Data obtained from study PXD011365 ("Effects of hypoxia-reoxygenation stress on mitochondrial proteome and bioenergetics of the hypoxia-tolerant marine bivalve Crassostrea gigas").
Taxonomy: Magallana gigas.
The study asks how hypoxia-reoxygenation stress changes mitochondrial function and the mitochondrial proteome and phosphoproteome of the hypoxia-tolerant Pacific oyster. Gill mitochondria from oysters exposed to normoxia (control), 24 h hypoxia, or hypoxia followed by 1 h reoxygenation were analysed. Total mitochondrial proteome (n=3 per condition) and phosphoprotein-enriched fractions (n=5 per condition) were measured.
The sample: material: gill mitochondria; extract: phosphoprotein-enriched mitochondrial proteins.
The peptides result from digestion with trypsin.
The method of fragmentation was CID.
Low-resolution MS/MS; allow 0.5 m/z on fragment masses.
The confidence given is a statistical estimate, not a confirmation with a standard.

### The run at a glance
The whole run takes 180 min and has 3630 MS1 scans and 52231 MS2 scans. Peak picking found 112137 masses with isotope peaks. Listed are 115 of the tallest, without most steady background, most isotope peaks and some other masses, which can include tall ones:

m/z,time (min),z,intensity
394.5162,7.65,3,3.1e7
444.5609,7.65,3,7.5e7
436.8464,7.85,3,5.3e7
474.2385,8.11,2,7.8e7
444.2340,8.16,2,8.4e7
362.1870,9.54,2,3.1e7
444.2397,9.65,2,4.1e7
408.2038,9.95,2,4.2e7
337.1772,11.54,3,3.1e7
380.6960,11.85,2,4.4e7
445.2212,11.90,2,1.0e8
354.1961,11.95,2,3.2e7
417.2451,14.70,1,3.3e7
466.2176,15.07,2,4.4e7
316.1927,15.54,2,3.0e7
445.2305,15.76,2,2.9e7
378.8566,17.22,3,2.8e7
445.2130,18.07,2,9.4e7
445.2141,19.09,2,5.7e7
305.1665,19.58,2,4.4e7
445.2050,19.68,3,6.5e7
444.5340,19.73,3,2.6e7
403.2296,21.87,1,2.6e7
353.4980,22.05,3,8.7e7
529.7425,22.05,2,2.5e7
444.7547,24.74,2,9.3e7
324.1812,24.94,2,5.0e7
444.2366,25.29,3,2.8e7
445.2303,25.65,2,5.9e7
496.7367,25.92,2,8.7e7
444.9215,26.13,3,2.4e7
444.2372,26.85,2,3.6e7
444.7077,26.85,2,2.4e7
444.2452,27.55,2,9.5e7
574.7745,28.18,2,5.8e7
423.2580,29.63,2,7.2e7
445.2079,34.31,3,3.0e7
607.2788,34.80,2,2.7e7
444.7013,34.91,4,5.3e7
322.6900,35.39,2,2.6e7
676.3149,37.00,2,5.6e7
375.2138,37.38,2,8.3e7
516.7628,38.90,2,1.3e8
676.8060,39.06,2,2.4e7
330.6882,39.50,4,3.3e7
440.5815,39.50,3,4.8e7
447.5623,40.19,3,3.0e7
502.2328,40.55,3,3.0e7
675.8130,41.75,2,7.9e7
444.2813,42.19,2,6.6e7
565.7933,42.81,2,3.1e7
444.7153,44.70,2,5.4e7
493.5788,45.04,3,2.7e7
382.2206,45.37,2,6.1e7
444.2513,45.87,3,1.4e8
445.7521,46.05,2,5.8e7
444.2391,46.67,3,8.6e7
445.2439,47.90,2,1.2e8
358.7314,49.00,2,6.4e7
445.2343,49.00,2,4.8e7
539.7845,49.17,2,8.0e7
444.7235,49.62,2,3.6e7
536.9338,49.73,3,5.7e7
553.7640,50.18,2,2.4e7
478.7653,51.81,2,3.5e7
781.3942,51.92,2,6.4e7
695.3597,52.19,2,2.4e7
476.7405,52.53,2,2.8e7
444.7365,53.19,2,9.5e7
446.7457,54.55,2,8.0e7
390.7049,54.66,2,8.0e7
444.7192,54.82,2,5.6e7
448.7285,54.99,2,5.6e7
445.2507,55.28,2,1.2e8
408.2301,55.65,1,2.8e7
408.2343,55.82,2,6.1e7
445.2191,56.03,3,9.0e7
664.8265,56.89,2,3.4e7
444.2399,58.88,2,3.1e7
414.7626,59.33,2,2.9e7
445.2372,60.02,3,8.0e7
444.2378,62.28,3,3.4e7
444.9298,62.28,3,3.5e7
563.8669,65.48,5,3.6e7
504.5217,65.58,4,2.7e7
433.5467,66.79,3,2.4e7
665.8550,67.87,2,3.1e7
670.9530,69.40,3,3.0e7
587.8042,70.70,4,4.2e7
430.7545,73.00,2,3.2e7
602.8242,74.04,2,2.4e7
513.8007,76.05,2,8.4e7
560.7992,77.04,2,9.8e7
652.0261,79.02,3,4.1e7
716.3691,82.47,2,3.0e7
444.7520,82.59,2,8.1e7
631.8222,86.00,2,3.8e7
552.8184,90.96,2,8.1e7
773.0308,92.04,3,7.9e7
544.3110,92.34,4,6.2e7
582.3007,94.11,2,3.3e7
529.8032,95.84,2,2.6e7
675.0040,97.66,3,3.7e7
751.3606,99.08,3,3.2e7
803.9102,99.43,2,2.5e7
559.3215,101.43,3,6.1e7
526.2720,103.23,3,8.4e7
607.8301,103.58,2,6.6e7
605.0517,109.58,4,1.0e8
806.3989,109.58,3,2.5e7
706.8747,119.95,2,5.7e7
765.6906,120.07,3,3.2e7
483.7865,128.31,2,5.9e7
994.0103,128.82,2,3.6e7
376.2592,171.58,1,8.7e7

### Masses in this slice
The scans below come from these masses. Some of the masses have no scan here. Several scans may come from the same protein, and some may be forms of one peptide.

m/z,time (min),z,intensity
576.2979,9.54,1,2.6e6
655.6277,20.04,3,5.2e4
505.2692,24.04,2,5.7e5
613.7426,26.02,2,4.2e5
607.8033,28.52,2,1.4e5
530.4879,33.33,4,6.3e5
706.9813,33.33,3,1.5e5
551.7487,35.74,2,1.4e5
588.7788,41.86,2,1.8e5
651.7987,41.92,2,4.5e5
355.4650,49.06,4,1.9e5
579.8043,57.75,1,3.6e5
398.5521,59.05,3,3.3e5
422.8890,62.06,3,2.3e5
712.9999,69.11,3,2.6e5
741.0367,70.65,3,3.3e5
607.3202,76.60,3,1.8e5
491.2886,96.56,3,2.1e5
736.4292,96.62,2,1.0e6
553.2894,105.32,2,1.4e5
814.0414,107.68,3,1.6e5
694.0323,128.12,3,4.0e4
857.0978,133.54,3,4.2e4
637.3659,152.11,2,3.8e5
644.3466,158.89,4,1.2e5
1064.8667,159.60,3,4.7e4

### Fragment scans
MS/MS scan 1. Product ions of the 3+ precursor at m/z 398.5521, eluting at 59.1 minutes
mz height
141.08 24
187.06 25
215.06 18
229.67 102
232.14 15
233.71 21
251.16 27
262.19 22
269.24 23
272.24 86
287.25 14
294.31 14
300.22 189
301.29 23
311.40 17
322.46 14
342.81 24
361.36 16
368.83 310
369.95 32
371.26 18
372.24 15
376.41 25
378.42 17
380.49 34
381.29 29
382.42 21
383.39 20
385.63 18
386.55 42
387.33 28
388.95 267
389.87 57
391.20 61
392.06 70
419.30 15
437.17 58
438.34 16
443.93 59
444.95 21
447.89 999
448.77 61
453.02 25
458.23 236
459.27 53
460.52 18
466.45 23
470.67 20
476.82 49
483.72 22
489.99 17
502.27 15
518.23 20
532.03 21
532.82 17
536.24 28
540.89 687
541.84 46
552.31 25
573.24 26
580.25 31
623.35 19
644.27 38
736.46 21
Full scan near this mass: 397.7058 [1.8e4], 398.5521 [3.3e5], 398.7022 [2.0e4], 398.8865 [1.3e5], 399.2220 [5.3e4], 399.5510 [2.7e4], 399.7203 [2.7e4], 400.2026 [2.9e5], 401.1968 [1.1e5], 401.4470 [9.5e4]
Sequence: IWIHADPVSR
Confidence: 0.99
Peak labels: y2 262.19, y4 458.23, y4^2 229.67, y5 573.24, y6 644.27, y7^2 391.20, y8^2 447.89, y9^2 540.89, b2 300.22, b6 736.46, b6^2 368.83, a2 272.24, y4 13C 459.27

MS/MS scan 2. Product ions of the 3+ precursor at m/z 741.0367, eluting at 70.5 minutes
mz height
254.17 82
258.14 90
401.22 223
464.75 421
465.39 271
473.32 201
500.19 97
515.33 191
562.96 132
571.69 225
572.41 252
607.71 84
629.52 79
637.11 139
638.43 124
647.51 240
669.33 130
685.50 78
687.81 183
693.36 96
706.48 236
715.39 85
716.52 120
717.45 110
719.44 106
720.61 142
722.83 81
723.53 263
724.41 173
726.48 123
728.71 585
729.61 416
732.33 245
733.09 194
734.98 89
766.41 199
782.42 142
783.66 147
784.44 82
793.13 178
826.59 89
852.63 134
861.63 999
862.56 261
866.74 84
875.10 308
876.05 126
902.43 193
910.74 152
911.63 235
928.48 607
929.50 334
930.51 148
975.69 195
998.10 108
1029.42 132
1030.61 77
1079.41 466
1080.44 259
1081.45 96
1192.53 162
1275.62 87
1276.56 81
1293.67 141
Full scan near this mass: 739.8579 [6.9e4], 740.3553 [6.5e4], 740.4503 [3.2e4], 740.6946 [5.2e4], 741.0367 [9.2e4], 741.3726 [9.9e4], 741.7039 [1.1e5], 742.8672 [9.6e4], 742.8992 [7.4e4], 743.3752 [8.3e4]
Sequence: [+42.0106]-TQEVHEPTDITPDKDGGVIK
Confidence: 0.99
Peak labels: y5 473.32, y7 716.52, y9 928.48, y9^2 464.75, y10^2 515.33, y12^2 629.52, y14^2 728.71, y15^2 793.13, y16^2 861.63, y18^2 975.69, b3 401.22, b4 500.19, b6 766.41, b9 1079.41, b10 1192.53, b11 1293.67, b11^2 647.51, b15^2 875.10, y11-18^2 562.96, y16-18^2 852.63, b2-18 254.17, b11-18 1275.62, b11-18^2 638.43, y9 13C 929.50, b9 13C 1080.44, b11-18 13C 1276.56

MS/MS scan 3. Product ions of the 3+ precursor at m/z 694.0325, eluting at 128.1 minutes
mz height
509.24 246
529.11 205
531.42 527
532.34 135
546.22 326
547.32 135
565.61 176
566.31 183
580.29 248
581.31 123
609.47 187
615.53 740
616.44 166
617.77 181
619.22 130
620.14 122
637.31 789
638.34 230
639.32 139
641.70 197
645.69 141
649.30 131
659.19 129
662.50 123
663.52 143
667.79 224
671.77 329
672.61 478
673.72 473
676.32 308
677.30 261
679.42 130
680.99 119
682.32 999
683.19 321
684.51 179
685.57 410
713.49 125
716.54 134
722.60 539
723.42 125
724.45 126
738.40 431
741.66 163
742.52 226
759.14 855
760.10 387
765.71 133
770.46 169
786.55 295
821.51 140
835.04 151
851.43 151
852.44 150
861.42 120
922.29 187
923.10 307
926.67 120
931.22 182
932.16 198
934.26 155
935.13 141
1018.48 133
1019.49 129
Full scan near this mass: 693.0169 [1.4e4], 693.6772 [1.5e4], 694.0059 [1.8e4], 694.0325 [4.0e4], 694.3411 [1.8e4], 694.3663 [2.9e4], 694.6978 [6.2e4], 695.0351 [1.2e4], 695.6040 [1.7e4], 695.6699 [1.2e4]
Sequence: FANNVGIDSVLVLTGANTM[+15.9949]K
Confidence: 0.90
Peak labels: y4 509.24, y5 580.29, y6 637.31, y7 738.40, y8 851.43, b5 546.22, b12^2 615.53, b13^2 671.77, b14^2 722.60, b16^2 786.55, b5 13C 547.32, y5 13C 581.31, y6 13C 638.34

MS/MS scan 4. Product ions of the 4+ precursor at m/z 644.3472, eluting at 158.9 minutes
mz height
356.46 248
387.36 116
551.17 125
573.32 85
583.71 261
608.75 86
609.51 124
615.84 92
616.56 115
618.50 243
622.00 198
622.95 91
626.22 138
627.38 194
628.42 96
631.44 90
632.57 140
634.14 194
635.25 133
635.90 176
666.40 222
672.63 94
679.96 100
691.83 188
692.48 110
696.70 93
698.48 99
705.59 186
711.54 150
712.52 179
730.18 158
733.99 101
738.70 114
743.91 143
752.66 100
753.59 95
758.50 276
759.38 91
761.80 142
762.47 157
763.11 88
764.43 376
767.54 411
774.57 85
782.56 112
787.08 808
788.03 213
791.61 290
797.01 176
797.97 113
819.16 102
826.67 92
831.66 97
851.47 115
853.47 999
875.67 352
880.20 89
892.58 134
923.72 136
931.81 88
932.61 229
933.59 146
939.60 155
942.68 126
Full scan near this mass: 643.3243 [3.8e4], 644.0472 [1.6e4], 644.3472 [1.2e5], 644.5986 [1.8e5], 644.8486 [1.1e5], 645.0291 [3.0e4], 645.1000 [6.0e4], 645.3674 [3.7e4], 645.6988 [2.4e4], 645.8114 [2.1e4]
Sequence: NAVLNEAINLIIHMDSDPNLLVR
Confidence: 0.99
Peak labels: y3 387.36, y6 711.54, y7 826.67, y12^2 705.59, y15^2 875.67, y20^3 764.43, b7 712.52, b9 939.60, b11^2 583.71, b15^2 831.66

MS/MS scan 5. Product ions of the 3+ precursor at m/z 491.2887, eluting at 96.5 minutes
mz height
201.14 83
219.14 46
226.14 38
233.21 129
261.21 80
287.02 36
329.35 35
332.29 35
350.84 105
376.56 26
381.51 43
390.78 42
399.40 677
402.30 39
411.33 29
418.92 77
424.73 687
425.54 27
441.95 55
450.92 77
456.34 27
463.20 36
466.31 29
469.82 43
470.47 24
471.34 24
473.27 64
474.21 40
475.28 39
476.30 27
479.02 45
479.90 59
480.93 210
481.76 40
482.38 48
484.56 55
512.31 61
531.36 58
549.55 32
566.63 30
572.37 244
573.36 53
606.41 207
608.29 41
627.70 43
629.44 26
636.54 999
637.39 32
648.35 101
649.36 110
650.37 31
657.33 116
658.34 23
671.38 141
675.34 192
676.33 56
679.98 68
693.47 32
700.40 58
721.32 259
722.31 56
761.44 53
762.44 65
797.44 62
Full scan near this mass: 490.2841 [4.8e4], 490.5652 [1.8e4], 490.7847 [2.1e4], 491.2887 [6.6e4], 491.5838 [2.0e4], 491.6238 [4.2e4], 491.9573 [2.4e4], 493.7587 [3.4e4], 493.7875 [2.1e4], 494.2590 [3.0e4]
Sequence: LSPITYPQGLALAK
Confidence: 0.99
Peak labels: y4 402.30, y6 572.37, y7 700.40, y7^2 350.84, y8 797.44, y8^2 399.40, y9^2 480.93, y10^2 531.36, y12^2 636.54, b2 201.14, b4 411.33, b5 512.31, b6 675.34, b6-18 657.33, y6 13C 573.36, b6-18 13C 658.34, b6 13C 676.33

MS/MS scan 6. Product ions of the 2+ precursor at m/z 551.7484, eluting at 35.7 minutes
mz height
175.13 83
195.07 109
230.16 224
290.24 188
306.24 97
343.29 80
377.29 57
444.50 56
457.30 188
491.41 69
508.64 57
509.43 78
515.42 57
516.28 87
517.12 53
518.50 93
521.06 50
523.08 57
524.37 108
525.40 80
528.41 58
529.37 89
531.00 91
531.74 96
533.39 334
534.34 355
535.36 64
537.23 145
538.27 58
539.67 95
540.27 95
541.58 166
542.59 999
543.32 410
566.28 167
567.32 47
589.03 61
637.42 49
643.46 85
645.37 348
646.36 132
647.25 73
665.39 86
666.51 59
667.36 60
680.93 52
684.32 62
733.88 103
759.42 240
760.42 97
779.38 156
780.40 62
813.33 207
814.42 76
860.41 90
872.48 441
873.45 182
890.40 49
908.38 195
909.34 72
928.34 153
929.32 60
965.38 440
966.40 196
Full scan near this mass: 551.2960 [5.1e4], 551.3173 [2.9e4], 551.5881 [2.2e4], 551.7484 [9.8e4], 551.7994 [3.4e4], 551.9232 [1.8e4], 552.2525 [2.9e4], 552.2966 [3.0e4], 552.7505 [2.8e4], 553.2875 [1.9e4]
Sequence: HGENVFEDR
Confidence: 0.99
Peak labels: y1 175.13, y2 290.24, y4 566.28, y5 665.39, y6 779.38, y7 908.38, y8 965.38, b2 195.07, b5 537.23, b6 684.32, b7 813.33, b8 928.34, y7-18 890.40, b6-17 667.36, precursor-18^2 542.59, b5 13C 538.27, y4 13C 567.32, y6 13C 780.40, b7 13C 814.42, y7 13C 909.34, b8 13C 929.32, y8 13C 966.40

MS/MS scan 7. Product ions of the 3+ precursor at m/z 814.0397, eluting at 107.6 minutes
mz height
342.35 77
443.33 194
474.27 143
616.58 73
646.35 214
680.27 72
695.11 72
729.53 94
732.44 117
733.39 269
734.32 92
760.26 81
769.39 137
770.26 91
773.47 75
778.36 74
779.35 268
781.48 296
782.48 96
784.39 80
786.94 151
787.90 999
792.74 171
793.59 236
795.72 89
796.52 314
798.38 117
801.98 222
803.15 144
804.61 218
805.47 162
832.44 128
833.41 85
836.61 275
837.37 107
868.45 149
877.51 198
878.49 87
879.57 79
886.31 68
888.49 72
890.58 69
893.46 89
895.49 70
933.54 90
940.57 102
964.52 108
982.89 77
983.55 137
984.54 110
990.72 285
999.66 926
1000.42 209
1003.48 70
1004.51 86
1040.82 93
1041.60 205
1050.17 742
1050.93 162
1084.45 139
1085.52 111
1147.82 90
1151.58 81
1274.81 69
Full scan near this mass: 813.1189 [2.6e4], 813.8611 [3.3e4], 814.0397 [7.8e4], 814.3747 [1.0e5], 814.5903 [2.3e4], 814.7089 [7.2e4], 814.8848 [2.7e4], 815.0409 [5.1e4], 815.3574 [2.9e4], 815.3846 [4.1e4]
Sequence: DLITPDNPSQQFTDSPSSEFSK
Confidence: 0.99
Peak labels: y7 781.48, y8 868.45, y9 983.55, y10 1084.45, y11^2 616.58, y12^2 680.27, y14^2 787.90, y15^2 836.61, y16^2 893.46, y18^2 999.66, y19^2 1050.17, b3 342.35, b4 443.33, b7 769.39, b13^2 729.53, b14^2 786.94, b21^2 1147.82, y7 13C 782.48, y10 13C 1085.52

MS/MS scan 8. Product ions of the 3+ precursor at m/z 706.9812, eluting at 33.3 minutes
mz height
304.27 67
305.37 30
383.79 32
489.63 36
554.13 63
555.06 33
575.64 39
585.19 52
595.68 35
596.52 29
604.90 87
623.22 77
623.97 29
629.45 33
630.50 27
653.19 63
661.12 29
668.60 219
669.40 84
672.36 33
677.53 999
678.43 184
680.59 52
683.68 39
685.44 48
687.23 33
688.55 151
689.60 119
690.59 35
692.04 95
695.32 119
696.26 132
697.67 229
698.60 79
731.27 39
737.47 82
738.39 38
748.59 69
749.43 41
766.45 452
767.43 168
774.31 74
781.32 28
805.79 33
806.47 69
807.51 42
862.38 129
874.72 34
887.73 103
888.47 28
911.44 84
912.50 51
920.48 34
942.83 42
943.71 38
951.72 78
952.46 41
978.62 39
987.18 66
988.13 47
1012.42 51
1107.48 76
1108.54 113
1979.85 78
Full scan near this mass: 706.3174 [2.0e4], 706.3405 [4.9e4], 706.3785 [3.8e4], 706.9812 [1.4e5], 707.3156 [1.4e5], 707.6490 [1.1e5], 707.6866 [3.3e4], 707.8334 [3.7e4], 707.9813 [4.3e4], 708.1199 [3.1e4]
Sequence: YAHSHGIPDETC[+71.0371]NNYQAK
Confidence: 0.90
Peak labels: y6 737.47, y7 911.44, y8 1012.42, y11^2 677.53, y15^2 874.72, b6 653.19, b7 766.45, b7^2 383.79, b10 1107.48, b11^2 604.90, b12^2 692.04, b14^2 805.79, b15^2 887.73, b16^2 951.72, b17^2 987.18, y11-18^2 668.60, y6 13C 738.39, b7 13C 767.43, y7 13C 912.50

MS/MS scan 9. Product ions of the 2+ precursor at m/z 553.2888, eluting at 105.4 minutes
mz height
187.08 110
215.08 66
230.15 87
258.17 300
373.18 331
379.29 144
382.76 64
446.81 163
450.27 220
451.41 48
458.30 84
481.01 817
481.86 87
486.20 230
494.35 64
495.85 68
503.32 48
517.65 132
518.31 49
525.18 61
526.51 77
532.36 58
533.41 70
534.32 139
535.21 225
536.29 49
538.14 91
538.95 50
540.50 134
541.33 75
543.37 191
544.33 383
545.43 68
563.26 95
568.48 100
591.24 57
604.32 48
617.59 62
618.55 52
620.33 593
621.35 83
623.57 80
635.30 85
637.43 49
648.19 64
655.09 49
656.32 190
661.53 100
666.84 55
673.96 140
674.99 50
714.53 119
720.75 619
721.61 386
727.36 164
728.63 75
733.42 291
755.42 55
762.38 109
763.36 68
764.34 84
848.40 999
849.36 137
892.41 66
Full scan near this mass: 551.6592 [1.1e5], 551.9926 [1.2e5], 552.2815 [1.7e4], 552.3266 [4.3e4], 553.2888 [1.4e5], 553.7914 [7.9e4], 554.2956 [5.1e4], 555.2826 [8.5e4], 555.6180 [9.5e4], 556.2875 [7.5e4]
Sequence: AWDLGIATMK
Confidence: 0.99
Peak labels: y3 379.29, y4 450.27, y5 563.26, y6 620.33, y7 733.42, y8 848.40, b2 258.17, b3 373.18, b4 486.20, b5 543.37, b6 656.32, b7 727.36, b5-18 525.18, a2 230.15, a4 458.30, precursor-18^2 544.33, y4 13C 451.41, y6 13C 621.35, y8 13C 849.36

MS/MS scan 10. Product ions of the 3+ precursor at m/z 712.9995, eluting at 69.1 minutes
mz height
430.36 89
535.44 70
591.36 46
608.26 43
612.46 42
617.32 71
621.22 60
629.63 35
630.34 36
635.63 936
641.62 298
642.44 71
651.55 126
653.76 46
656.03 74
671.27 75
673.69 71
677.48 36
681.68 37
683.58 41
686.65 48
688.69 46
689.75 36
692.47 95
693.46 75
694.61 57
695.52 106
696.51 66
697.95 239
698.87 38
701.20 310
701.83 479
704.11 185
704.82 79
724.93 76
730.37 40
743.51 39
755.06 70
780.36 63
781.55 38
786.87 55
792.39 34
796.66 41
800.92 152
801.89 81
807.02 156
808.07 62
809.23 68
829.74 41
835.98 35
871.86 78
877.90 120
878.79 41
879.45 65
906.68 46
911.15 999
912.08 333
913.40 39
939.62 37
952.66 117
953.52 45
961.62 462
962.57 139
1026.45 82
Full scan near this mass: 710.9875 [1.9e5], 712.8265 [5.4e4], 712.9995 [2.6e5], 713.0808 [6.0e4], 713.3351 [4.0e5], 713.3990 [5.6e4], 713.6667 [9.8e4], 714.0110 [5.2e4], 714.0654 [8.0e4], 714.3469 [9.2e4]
Sequence: TNTPTNLNPDKYC[+57.0215]DALGDK
Confidence: 0.35
Peak labels: y16^2 911.15, y17^2 961.62, y17-18^2 952.66, y11^2 or y17^3 641.62

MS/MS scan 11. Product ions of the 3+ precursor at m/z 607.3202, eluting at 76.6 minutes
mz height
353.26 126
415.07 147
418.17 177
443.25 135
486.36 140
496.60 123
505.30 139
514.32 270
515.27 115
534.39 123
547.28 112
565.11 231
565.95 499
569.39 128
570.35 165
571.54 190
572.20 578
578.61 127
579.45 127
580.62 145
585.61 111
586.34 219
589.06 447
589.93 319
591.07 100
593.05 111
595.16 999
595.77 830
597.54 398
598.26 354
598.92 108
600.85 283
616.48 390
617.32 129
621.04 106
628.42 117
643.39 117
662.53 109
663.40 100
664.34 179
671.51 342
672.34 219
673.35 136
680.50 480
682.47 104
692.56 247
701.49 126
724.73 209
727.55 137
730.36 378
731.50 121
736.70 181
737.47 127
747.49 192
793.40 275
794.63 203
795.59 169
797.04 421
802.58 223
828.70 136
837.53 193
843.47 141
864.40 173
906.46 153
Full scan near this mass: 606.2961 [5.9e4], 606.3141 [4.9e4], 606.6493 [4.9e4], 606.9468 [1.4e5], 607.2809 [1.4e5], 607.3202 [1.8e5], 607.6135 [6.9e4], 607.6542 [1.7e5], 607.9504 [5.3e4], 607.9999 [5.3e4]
Sequence: STKPLSLTQAEVESAMK
Confidence: 0.99
Peak labels: y5 565.11, y6 664.34, y7 793.40, y8 864.40, b8^2 415.07, b10^2 514.32, b12^2 628.42, b14^2 736.70, b16^2 837.53, y10^2 or y5-18 547.28, b7 or b14-18^2 727.55

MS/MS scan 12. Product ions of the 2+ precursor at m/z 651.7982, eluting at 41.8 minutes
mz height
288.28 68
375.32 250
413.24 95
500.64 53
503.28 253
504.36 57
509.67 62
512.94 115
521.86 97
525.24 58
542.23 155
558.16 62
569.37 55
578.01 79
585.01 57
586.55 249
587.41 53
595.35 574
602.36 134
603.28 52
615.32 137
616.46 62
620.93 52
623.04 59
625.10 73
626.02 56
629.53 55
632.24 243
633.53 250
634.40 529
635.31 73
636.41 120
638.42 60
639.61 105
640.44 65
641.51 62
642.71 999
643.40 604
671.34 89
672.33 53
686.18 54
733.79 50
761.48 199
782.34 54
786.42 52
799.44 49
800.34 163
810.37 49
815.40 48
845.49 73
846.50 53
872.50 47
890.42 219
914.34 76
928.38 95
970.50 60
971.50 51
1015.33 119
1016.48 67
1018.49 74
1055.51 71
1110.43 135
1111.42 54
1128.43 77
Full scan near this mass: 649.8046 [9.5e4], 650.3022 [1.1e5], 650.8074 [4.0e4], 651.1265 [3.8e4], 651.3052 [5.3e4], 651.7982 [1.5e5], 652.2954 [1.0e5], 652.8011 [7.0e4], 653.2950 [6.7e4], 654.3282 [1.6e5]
Sequence: [+42.0106]-AGNQEEEQSLR
Confidence: 0.99
Peak labels: y2 288.28, y3 375.32, y4 503.28, y5 632.24, y6 761.48, y7 890.42, y8 1018.49, y10^2 595.35, b4 413.24, b5 542.23, b6 671.34, b7 800.34, b8 928.38, b9 1015.33, b10 1128.43, y5-17 615.32, y7-18 872.50, b5-17 525.24, b7-18 782.34, b10-18 1110.43, precursor-18^2 642.71, y4 13C 504.36, y5-17 13C 616.46, b9 13C 1016.48

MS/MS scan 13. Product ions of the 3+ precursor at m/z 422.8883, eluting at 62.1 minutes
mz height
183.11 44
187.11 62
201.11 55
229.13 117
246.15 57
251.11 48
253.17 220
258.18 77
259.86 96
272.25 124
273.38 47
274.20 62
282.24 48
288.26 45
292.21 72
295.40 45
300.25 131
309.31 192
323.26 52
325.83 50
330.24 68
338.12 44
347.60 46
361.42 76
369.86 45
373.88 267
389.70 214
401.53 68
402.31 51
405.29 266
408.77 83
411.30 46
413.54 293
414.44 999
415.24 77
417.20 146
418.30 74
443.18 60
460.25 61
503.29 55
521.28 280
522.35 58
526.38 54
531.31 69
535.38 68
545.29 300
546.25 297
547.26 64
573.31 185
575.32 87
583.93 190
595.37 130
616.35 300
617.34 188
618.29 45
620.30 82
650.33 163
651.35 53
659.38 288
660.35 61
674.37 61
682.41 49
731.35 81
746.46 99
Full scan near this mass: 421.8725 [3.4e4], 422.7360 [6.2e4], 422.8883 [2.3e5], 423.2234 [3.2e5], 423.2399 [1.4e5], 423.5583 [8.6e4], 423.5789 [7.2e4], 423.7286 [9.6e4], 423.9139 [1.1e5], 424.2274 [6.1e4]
Sequence: none found

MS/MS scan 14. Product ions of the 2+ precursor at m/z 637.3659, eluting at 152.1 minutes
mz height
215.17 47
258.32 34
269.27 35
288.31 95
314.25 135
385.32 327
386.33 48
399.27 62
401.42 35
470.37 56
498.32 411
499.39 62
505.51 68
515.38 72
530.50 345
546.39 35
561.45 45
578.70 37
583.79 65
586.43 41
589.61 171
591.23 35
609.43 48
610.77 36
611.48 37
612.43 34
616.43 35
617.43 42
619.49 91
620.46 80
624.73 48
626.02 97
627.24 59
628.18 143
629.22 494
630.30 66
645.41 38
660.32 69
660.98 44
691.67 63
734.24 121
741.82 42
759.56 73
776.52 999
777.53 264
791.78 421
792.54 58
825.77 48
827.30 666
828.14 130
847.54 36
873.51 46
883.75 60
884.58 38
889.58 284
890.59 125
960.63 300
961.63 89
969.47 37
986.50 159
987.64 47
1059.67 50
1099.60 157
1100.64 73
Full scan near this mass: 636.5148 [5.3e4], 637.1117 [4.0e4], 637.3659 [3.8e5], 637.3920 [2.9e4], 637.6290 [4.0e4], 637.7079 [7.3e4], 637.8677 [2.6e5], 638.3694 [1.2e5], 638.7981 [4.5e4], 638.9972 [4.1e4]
Sequence: DVVAIFNNLLR
Confidence: 0.99
Peak labels: y2 288.31, y3 401.42, y4 515.38, y6 776.52, y7 889.58, y8 960.63, y9 1059.67, y9^2 530.50, b2 215.17, b3 314.25, b4 385.32, b5 498.32, b6 645.41, b8 873.51, b9 986.50, b10 1099.60, b9-17 969.47, a5 470.37, a6 617.43, precursor-18^2 628.18, b4 13C 386.33, b5 13C 499.39, y6 13C 777.53, y7 13C 890.59, y8 13C 961.63, b9 13C 987.64, b10 13C 1100.64

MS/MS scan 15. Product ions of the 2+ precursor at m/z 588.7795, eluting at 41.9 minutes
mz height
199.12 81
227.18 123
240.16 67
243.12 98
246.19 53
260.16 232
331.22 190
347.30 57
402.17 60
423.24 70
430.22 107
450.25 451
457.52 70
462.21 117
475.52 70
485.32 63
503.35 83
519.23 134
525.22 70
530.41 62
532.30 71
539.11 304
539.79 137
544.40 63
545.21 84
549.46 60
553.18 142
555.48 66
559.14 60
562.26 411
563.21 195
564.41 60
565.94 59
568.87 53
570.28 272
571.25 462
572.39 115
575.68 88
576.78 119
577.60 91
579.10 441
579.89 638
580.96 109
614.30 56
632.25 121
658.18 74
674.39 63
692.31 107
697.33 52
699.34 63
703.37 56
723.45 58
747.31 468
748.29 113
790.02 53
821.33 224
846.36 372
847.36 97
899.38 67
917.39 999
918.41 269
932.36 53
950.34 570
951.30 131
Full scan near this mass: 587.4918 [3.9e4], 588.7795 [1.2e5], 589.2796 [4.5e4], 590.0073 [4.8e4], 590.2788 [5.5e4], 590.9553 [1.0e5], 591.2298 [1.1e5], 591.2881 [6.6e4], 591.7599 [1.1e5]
Sequence: VC[+57.0215]AVDINEEK
Confidence: 0.99
Peak labels: y4 519.23, y5 632.25, y6 747.31, y7 846.36, y8 917.39, y9^2 539.11, b2 260.16, b3 331.22, b4 430.22, b5 545.21, b6 658.18, y5-18 614.30, y8-18 899.38, a4 402.17, precursor-18^2 579.89, y6 13C 748.29, y7 13C 847.36, y8 13C 918.41

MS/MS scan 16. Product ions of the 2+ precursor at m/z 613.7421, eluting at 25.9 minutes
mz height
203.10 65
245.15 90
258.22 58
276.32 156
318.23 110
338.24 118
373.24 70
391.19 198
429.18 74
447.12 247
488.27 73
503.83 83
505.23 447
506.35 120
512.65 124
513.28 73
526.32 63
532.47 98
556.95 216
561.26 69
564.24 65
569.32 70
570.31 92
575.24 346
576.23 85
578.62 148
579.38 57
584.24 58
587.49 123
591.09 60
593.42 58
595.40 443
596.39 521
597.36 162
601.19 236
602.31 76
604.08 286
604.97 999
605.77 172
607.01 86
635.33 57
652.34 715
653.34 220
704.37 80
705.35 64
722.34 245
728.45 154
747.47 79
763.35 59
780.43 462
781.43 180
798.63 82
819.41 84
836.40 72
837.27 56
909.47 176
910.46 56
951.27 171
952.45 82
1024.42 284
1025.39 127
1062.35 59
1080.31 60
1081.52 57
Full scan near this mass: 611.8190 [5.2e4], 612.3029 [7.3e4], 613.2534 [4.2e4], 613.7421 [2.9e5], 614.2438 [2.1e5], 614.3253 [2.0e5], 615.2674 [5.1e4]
Sequence: SDDEQFNDEK
Confidence: 0.99
Peak labels: y2 276.32, y3 391.19, y4 505.23, y5 652.34, y6 780.43, y7 909.47, y8 1024.42, y9^2 570.31, b2 203.10, b3 318.23, b4 447.12, b5 575.24, b6 722.34, b7 836.40, b8 951.27, b9 1080.31, y2-18 258.22, y3-18 373.24, y4-17 488.27, y5-17 635.33, y6-17 763.35, y9-18^2 561.26, b4-18 429.18, b6-18 704.37, b7-17 819.41, b9-18 1062.35, precursor-18^2 604.97, y4 13C 506.35, b5 13C 576.23, y5 13C 653.34, y6 13C 781.43, y7 13C 910.46, b8 13C 952.45, y8 13C 1025.39

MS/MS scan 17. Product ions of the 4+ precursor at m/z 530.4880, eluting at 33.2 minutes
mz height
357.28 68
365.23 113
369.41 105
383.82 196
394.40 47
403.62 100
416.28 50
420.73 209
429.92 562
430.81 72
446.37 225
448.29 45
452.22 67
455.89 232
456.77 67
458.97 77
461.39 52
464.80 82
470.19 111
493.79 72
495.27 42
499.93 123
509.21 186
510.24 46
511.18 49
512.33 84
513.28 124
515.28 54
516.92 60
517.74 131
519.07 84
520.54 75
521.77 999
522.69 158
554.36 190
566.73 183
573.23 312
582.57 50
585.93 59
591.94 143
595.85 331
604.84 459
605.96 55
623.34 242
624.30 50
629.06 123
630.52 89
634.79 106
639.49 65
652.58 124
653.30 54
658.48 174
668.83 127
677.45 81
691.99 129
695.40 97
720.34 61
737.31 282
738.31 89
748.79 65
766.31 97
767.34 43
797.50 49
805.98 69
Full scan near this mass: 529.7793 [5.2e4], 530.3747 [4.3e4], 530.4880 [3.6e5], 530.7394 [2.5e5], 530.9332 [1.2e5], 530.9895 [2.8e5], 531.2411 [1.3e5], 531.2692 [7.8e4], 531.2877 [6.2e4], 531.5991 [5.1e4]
The same neutral mass as scan 8, in a different charge state and at about the same time. Shared peaks include that scan's b6, b7, b7^2, b11^2, b12^2, b14^2, y6 and y11^2.
Sequence: YAHSHGIPDETC[+71.0371]NNYQAK
Confidence: 0.85
Peak labels: y4 509.21, y5 623.34, y6 737.31, y11^2 677.45, b6 653.30, b7 766.31, b7^2 383.82, b11^2 604.84, b12^2 691.99, b13^2 748.79, b14^2 805.98, b11-18^2 595.85, b10^2 or y14^3 554.36, y4 13C 510.24, y5 13C 624.30, y6 13C 738.31, b7 13C 767.34

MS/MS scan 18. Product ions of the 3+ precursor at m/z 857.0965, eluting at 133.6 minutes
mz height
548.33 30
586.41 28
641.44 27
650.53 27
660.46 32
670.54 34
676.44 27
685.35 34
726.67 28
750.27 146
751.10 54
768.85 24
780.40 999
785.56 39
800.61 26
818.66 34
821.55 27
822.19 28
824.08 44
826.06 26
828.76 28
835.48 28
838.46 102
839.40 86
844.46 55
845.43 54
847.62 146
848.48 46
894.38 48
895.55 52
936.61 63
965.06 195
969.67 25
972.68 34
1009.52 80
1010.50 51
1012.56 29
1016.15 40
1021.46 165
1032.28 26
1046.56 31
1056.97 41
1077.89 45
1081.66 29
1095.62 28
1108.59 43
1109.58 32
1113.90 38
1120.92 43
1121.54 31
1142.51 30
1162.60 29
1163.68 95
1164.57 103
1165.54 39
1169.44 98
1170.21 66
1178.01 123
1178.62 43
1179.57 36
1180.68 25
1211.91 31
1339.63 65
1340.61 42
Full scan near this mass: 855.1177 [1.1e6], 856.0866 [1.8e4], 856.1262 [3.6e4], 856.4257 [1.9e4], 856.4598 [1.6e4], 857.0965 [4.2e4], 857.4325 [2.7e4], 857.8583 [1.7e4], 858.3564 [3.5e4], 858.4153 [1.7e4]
Sequence: TIAEIIGYC[+57.0215]NHMAAEDPLLNPVK
Confidence: 0.99
Peak labels: y7 780.40, y10 1095.62, y16^2 936.61, y17^2 965.06, y20^2 1142.51, y21^2 1178.01, b6 641.44, b9 or y18^2 1021.46, y21-18^2 or y21-17^2 1169.44

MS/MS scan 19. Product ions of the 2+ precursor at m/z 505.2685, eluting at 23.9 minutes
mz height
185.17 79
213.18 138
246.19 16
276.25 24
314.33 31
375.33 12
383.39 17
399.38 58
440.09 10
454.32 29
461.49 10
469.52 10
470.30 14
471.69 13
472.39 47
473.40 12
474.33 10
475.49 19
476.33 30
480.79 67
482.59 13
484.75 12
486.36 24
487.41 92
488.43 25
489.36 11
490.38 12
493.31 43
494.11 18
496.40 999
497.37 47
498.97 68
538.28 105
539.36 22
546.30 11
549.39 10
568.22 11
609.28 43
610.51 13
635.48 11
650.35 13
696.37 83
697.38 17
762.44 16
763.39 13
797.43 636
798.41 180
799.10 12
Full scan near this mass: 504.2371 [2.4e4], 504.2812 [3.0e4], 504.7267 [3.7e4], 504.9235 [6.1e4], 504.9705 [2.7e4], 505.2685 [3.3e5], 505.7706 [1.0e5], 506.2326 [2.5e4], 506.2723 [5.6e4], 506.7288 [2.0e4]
Sequence: IVTSAYNGGK
Confidence: 0.99
Peak labels: y5 538.28, y6 609.28, y7 696.37, y8 797.43, y8^2 399.38, b2 213.18, b3 314.33, b5 472.39, b5-18 454.32, a2 185.17, precursor-18^2 496.40, b5 13C 473.40, y5 13C 539.36, y7 13C 697.38, y8 13C 798.41

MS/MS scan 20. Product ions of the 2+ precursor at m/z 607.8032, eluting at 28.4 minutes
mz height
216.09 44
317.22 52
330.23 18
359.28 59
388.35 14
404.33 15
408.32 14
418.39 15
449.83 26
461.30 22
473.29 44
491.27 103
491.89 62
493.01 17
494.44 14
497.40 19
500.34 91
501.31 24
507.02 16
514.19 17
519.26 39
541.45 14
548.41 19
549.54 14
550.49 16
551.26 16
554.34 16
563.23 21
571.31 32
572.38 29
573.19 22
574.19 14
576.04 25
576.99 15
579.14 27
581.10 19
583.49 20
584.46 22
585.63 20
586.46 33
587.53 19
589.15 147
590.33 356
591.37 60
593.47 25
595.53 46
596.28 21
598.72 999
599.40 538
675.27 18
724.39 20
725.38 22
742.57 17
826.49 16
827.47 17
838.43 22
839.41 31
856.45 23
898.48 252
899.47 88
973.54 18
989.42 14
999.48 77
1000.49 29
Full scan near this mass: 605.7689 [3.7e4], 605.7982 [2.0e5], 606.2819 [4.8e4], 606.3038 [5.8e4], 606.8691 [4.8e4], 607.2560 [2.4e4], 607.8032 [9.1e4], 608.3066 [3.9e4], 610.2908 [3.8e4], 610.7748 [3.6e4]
Sequence: TNTPTNLNPDK
Confidence: 0.99
Peak labels: y3 359.28, y4 473.29, y5 586.46, y8 898.48, y8^2 449.83, y9 999.48, y9^2 500.34, b2 216.09, b3 317.22, b8 856.45, y9-18^2 491.27, b7-18 724.39, b7-17 725.38, b8-18 838.43, b8-17 839.41, precursor-18^2 598.72, y8 13C 899.47, y9 13C 1000.49

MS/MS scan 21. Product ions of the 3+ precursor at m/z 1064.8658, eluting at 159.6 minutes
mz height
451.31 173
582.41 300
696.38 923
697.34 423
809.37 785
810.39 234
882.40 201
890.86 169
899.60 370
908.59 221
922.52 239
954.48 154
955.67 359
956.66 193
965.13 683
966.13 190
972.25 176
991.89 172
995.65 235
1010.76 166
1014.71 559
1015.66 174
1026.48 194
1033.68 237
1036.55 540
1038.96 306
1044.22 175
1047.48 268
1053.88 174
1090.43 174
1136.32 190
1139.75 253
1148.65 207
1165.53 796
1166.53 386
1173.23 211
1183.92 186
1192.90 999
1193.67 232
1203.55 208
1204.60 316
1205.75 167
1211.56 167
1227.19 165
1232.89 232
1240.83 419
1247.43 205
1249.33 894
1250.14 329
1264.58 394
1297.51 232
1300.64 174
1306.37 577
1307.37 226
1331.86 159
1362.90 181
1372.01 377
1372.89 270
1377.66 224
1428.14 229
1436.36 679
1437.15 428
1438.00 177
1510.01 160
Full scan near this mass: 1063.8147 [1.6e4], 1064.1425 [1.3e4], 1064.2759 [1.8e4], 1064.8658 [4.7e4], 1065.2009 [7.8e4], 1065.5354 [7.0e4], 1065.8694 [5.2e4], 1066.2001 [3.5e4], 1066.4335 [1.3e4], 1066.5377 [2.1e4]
Sequence: no confident match

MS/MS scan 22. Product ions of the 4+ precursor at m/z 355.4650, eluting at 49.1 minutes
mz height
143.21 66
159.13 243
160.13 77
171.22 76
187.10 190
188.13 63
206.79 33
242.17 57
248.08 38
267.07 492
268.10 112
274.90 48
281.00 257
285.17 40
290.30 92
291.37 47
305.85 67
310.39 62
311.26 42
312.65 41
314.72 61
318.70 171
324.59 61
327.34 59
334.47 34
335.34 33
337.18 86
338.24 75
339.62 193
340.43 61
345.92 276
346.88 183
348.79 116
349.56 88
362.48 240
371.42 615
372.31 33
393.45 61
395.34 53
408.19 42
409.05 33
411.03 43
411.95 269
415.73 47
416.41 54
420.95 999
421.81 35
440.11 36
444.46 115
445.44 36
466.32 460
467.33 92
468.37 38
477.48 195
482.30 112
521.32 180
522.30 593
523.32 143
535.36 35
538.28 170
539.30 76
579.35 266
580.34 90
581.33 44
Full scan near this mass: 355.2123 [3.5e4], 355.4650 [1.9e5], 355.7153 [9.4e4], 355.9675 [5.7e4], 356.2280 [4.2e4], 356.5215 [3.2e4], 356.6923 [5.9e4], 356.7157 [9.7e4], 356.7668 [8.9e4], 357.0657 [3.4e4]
Sequence: TPVPALVLTDHKK
Confidence: 0.98
Peak labels: y6^2 371.42, y7^2 420.95, y8^2 477.48, y8^3 318.70, b5 466.32, b6 579.35, b6^2 290.30, b7^2 339.62, b5 13C 467.33, b6 13C 580.34

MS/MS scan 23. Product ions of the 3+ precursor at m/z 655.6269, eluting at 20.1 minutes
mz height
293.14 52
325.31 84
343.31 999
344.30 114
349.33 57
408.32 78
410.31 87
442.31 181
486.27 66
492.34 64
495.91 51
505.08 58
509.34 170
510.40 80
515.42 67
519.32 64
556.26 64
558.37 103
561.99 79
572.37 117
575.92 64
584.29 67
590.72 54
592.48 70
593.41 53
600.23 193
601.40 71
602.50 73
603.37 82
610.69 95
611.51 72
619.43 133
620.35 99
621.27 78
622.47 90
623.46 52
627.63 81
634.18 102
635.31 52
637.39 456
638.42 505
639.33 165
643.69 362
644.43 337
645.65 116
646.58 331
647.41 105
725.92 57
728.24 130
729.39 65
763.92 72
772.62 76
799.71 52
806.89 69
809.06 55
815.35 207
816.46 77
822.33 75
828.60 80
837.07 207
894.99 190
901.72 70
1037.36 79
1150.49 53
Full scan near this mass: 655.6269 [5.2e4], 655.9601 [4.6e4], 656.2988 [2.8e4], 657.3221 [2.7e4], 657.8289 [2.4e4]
Sequence: YEEERDTNLSQNHSSR
Confidence: 0.99
Peak labels: y3 349.33, y4 486.27, y5 600.23, y6 728.24, y7 815.35, y7^2 408.32, y10^2 572.37, y13^2 772.62, y14^2 837.07, y14^3 558.37, b2 293.14, b6 822.33, b8 1037.36, b8^2 519.32, b9 1150.49, b9^2 575.92, b10^2 619.43, b13^2 809.06, b10-17^2 or b10-18^2 610.69, y5 13C 601.40, y6 13C 729.39, y7 13C 816.46

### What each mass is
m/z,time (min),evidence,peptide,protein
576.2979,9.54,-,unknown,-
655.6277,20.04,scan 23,YEEERDTNLSQNHSSR,Mitochondrial fission factor (A0A8W8NQF9)
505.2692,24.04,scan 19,IVTSAYNGGK,cathepsin X (A0A8W8K2C9)
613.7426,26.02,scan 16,SDDEQFNDEK,Calcium-binding protein 39 (A0A8W8IU11)
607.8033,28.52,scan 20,TNTPTNLNPDK,Nicastrin (K1Q961)
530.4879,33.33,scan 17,YAHSHGIPDETC[+71.0371]NNYQAK,cathepsin X (A0A8W8K2C9)
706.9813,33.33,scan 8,YAHSHGIPDETC[+71.0371]NNYQAK,cathepsin X (A0A8W8K2C9)
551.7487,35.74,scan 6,HGENVFEDR,peptidylprolyl isomerase (K1RCM9)
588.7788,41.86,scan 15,VC[+57.0215]AVDINEEK,15-hydroxyprostaglandin dehydrogenase [NAD(+)] (K1QLT1)
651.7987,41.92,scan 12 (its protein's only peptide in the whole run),[+42.0106]-AGNQEEEQSLR,Cyclic nucleotide-binding domain-containing protein (A0A8W8MFI8) (rests on one peptide)
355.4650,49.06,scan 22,TPVPALVLTDHKK,Nicastrin (K1Q961)
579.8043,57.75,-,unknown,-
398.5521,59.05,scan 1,IWIHADPVSR,Nicastrin (K1Q961)
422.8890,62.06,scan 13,unknown,-
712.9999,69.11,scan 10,TNTPTNLNPDKYC[+57.0215]DALGDK (only a guess),"Nicastrin (K1Q961), if the peptide is right"
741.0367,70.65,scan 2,[+42.0106]-TQEVHEPTDITPDKDGGVIK,peptidylprolyl isomerase (K1RCM9)
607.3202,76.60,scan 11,STKPLSLTQAEVESAMK,Anoctamin (A0A8W8HSI8)
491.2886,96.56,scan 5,LSPITYPQGLALAK,Ras-related C3 botulinum toxin substrate 1 (K1RGQ0)
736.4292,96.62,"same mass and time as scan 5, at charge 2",LSPITYPQGLALAK,Ras-related C3 botulinum toxin substrate 1 (K1RGQ0)
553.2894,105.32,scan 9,AWDLGIATMK,peptidylprolyl isomerase (K1RCM9)
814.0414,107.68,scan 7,DLITPDNPSQQFTDSPSSEFSK,Anoctamin (A0A8W8HSI8)
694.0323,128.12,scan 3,FANNVGIDSVLVLTGANTM[+15.9949]K,Phosphoglycolate phosphatase (K1PLM9)
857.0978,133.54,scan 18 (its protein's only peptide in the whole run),TIAEIIGYC[+57.0215]NHMAAEDPLLNPVK,G protein gamma domain-containing protein (A0A8W8K6A2) (rests on one peptide)
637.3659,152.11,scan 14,DVVAIFNNLLR,Calcium-binding protein 39 (A0A8W8IU11)
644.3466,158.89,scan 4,NAVLNEAINLIIHMDSDPNLLVR,AP-2 complex subunit alpha (K1QAB1)
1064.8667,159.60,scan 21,unknown,-

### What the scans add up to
- Scans 1, 20 and 22: 3 peptides of Nicastrin (CGI_10016545, K1Q961, Magallana gigas). These scans cover residues 198-208, 340-349 and 397-409 of its 673 residues. Scan 10 may belong here too.
- Scans 2, 6 and 9: 3 peptides of peptidylprolyl isomerase (CGI_10017528, K1RCM9, Magallana gigas). These scans cover residues 2-21, 75-84 and 164-172 of its 461 residues.
- Scans 7 and 11: 2 peptides of Anoctamin (A0A8W8HSI8, Magallana gigas). These scans cover residues 497-518 and 576-592 of its 805 residues.
- Scans 8, 17 and 19: 2 peptides of cathepsin X (A0A8W8K2C9, Magallana gigas). These scans cover residues 641-658 and 775-784 of its 807 residues.
- Scans 14 and 16: 2 peptides of Calcium-binding protein 39 (A0A8W8IU11, Magallana gigas). These scans cover residues 96-106 and 313-322 of its 340 residues.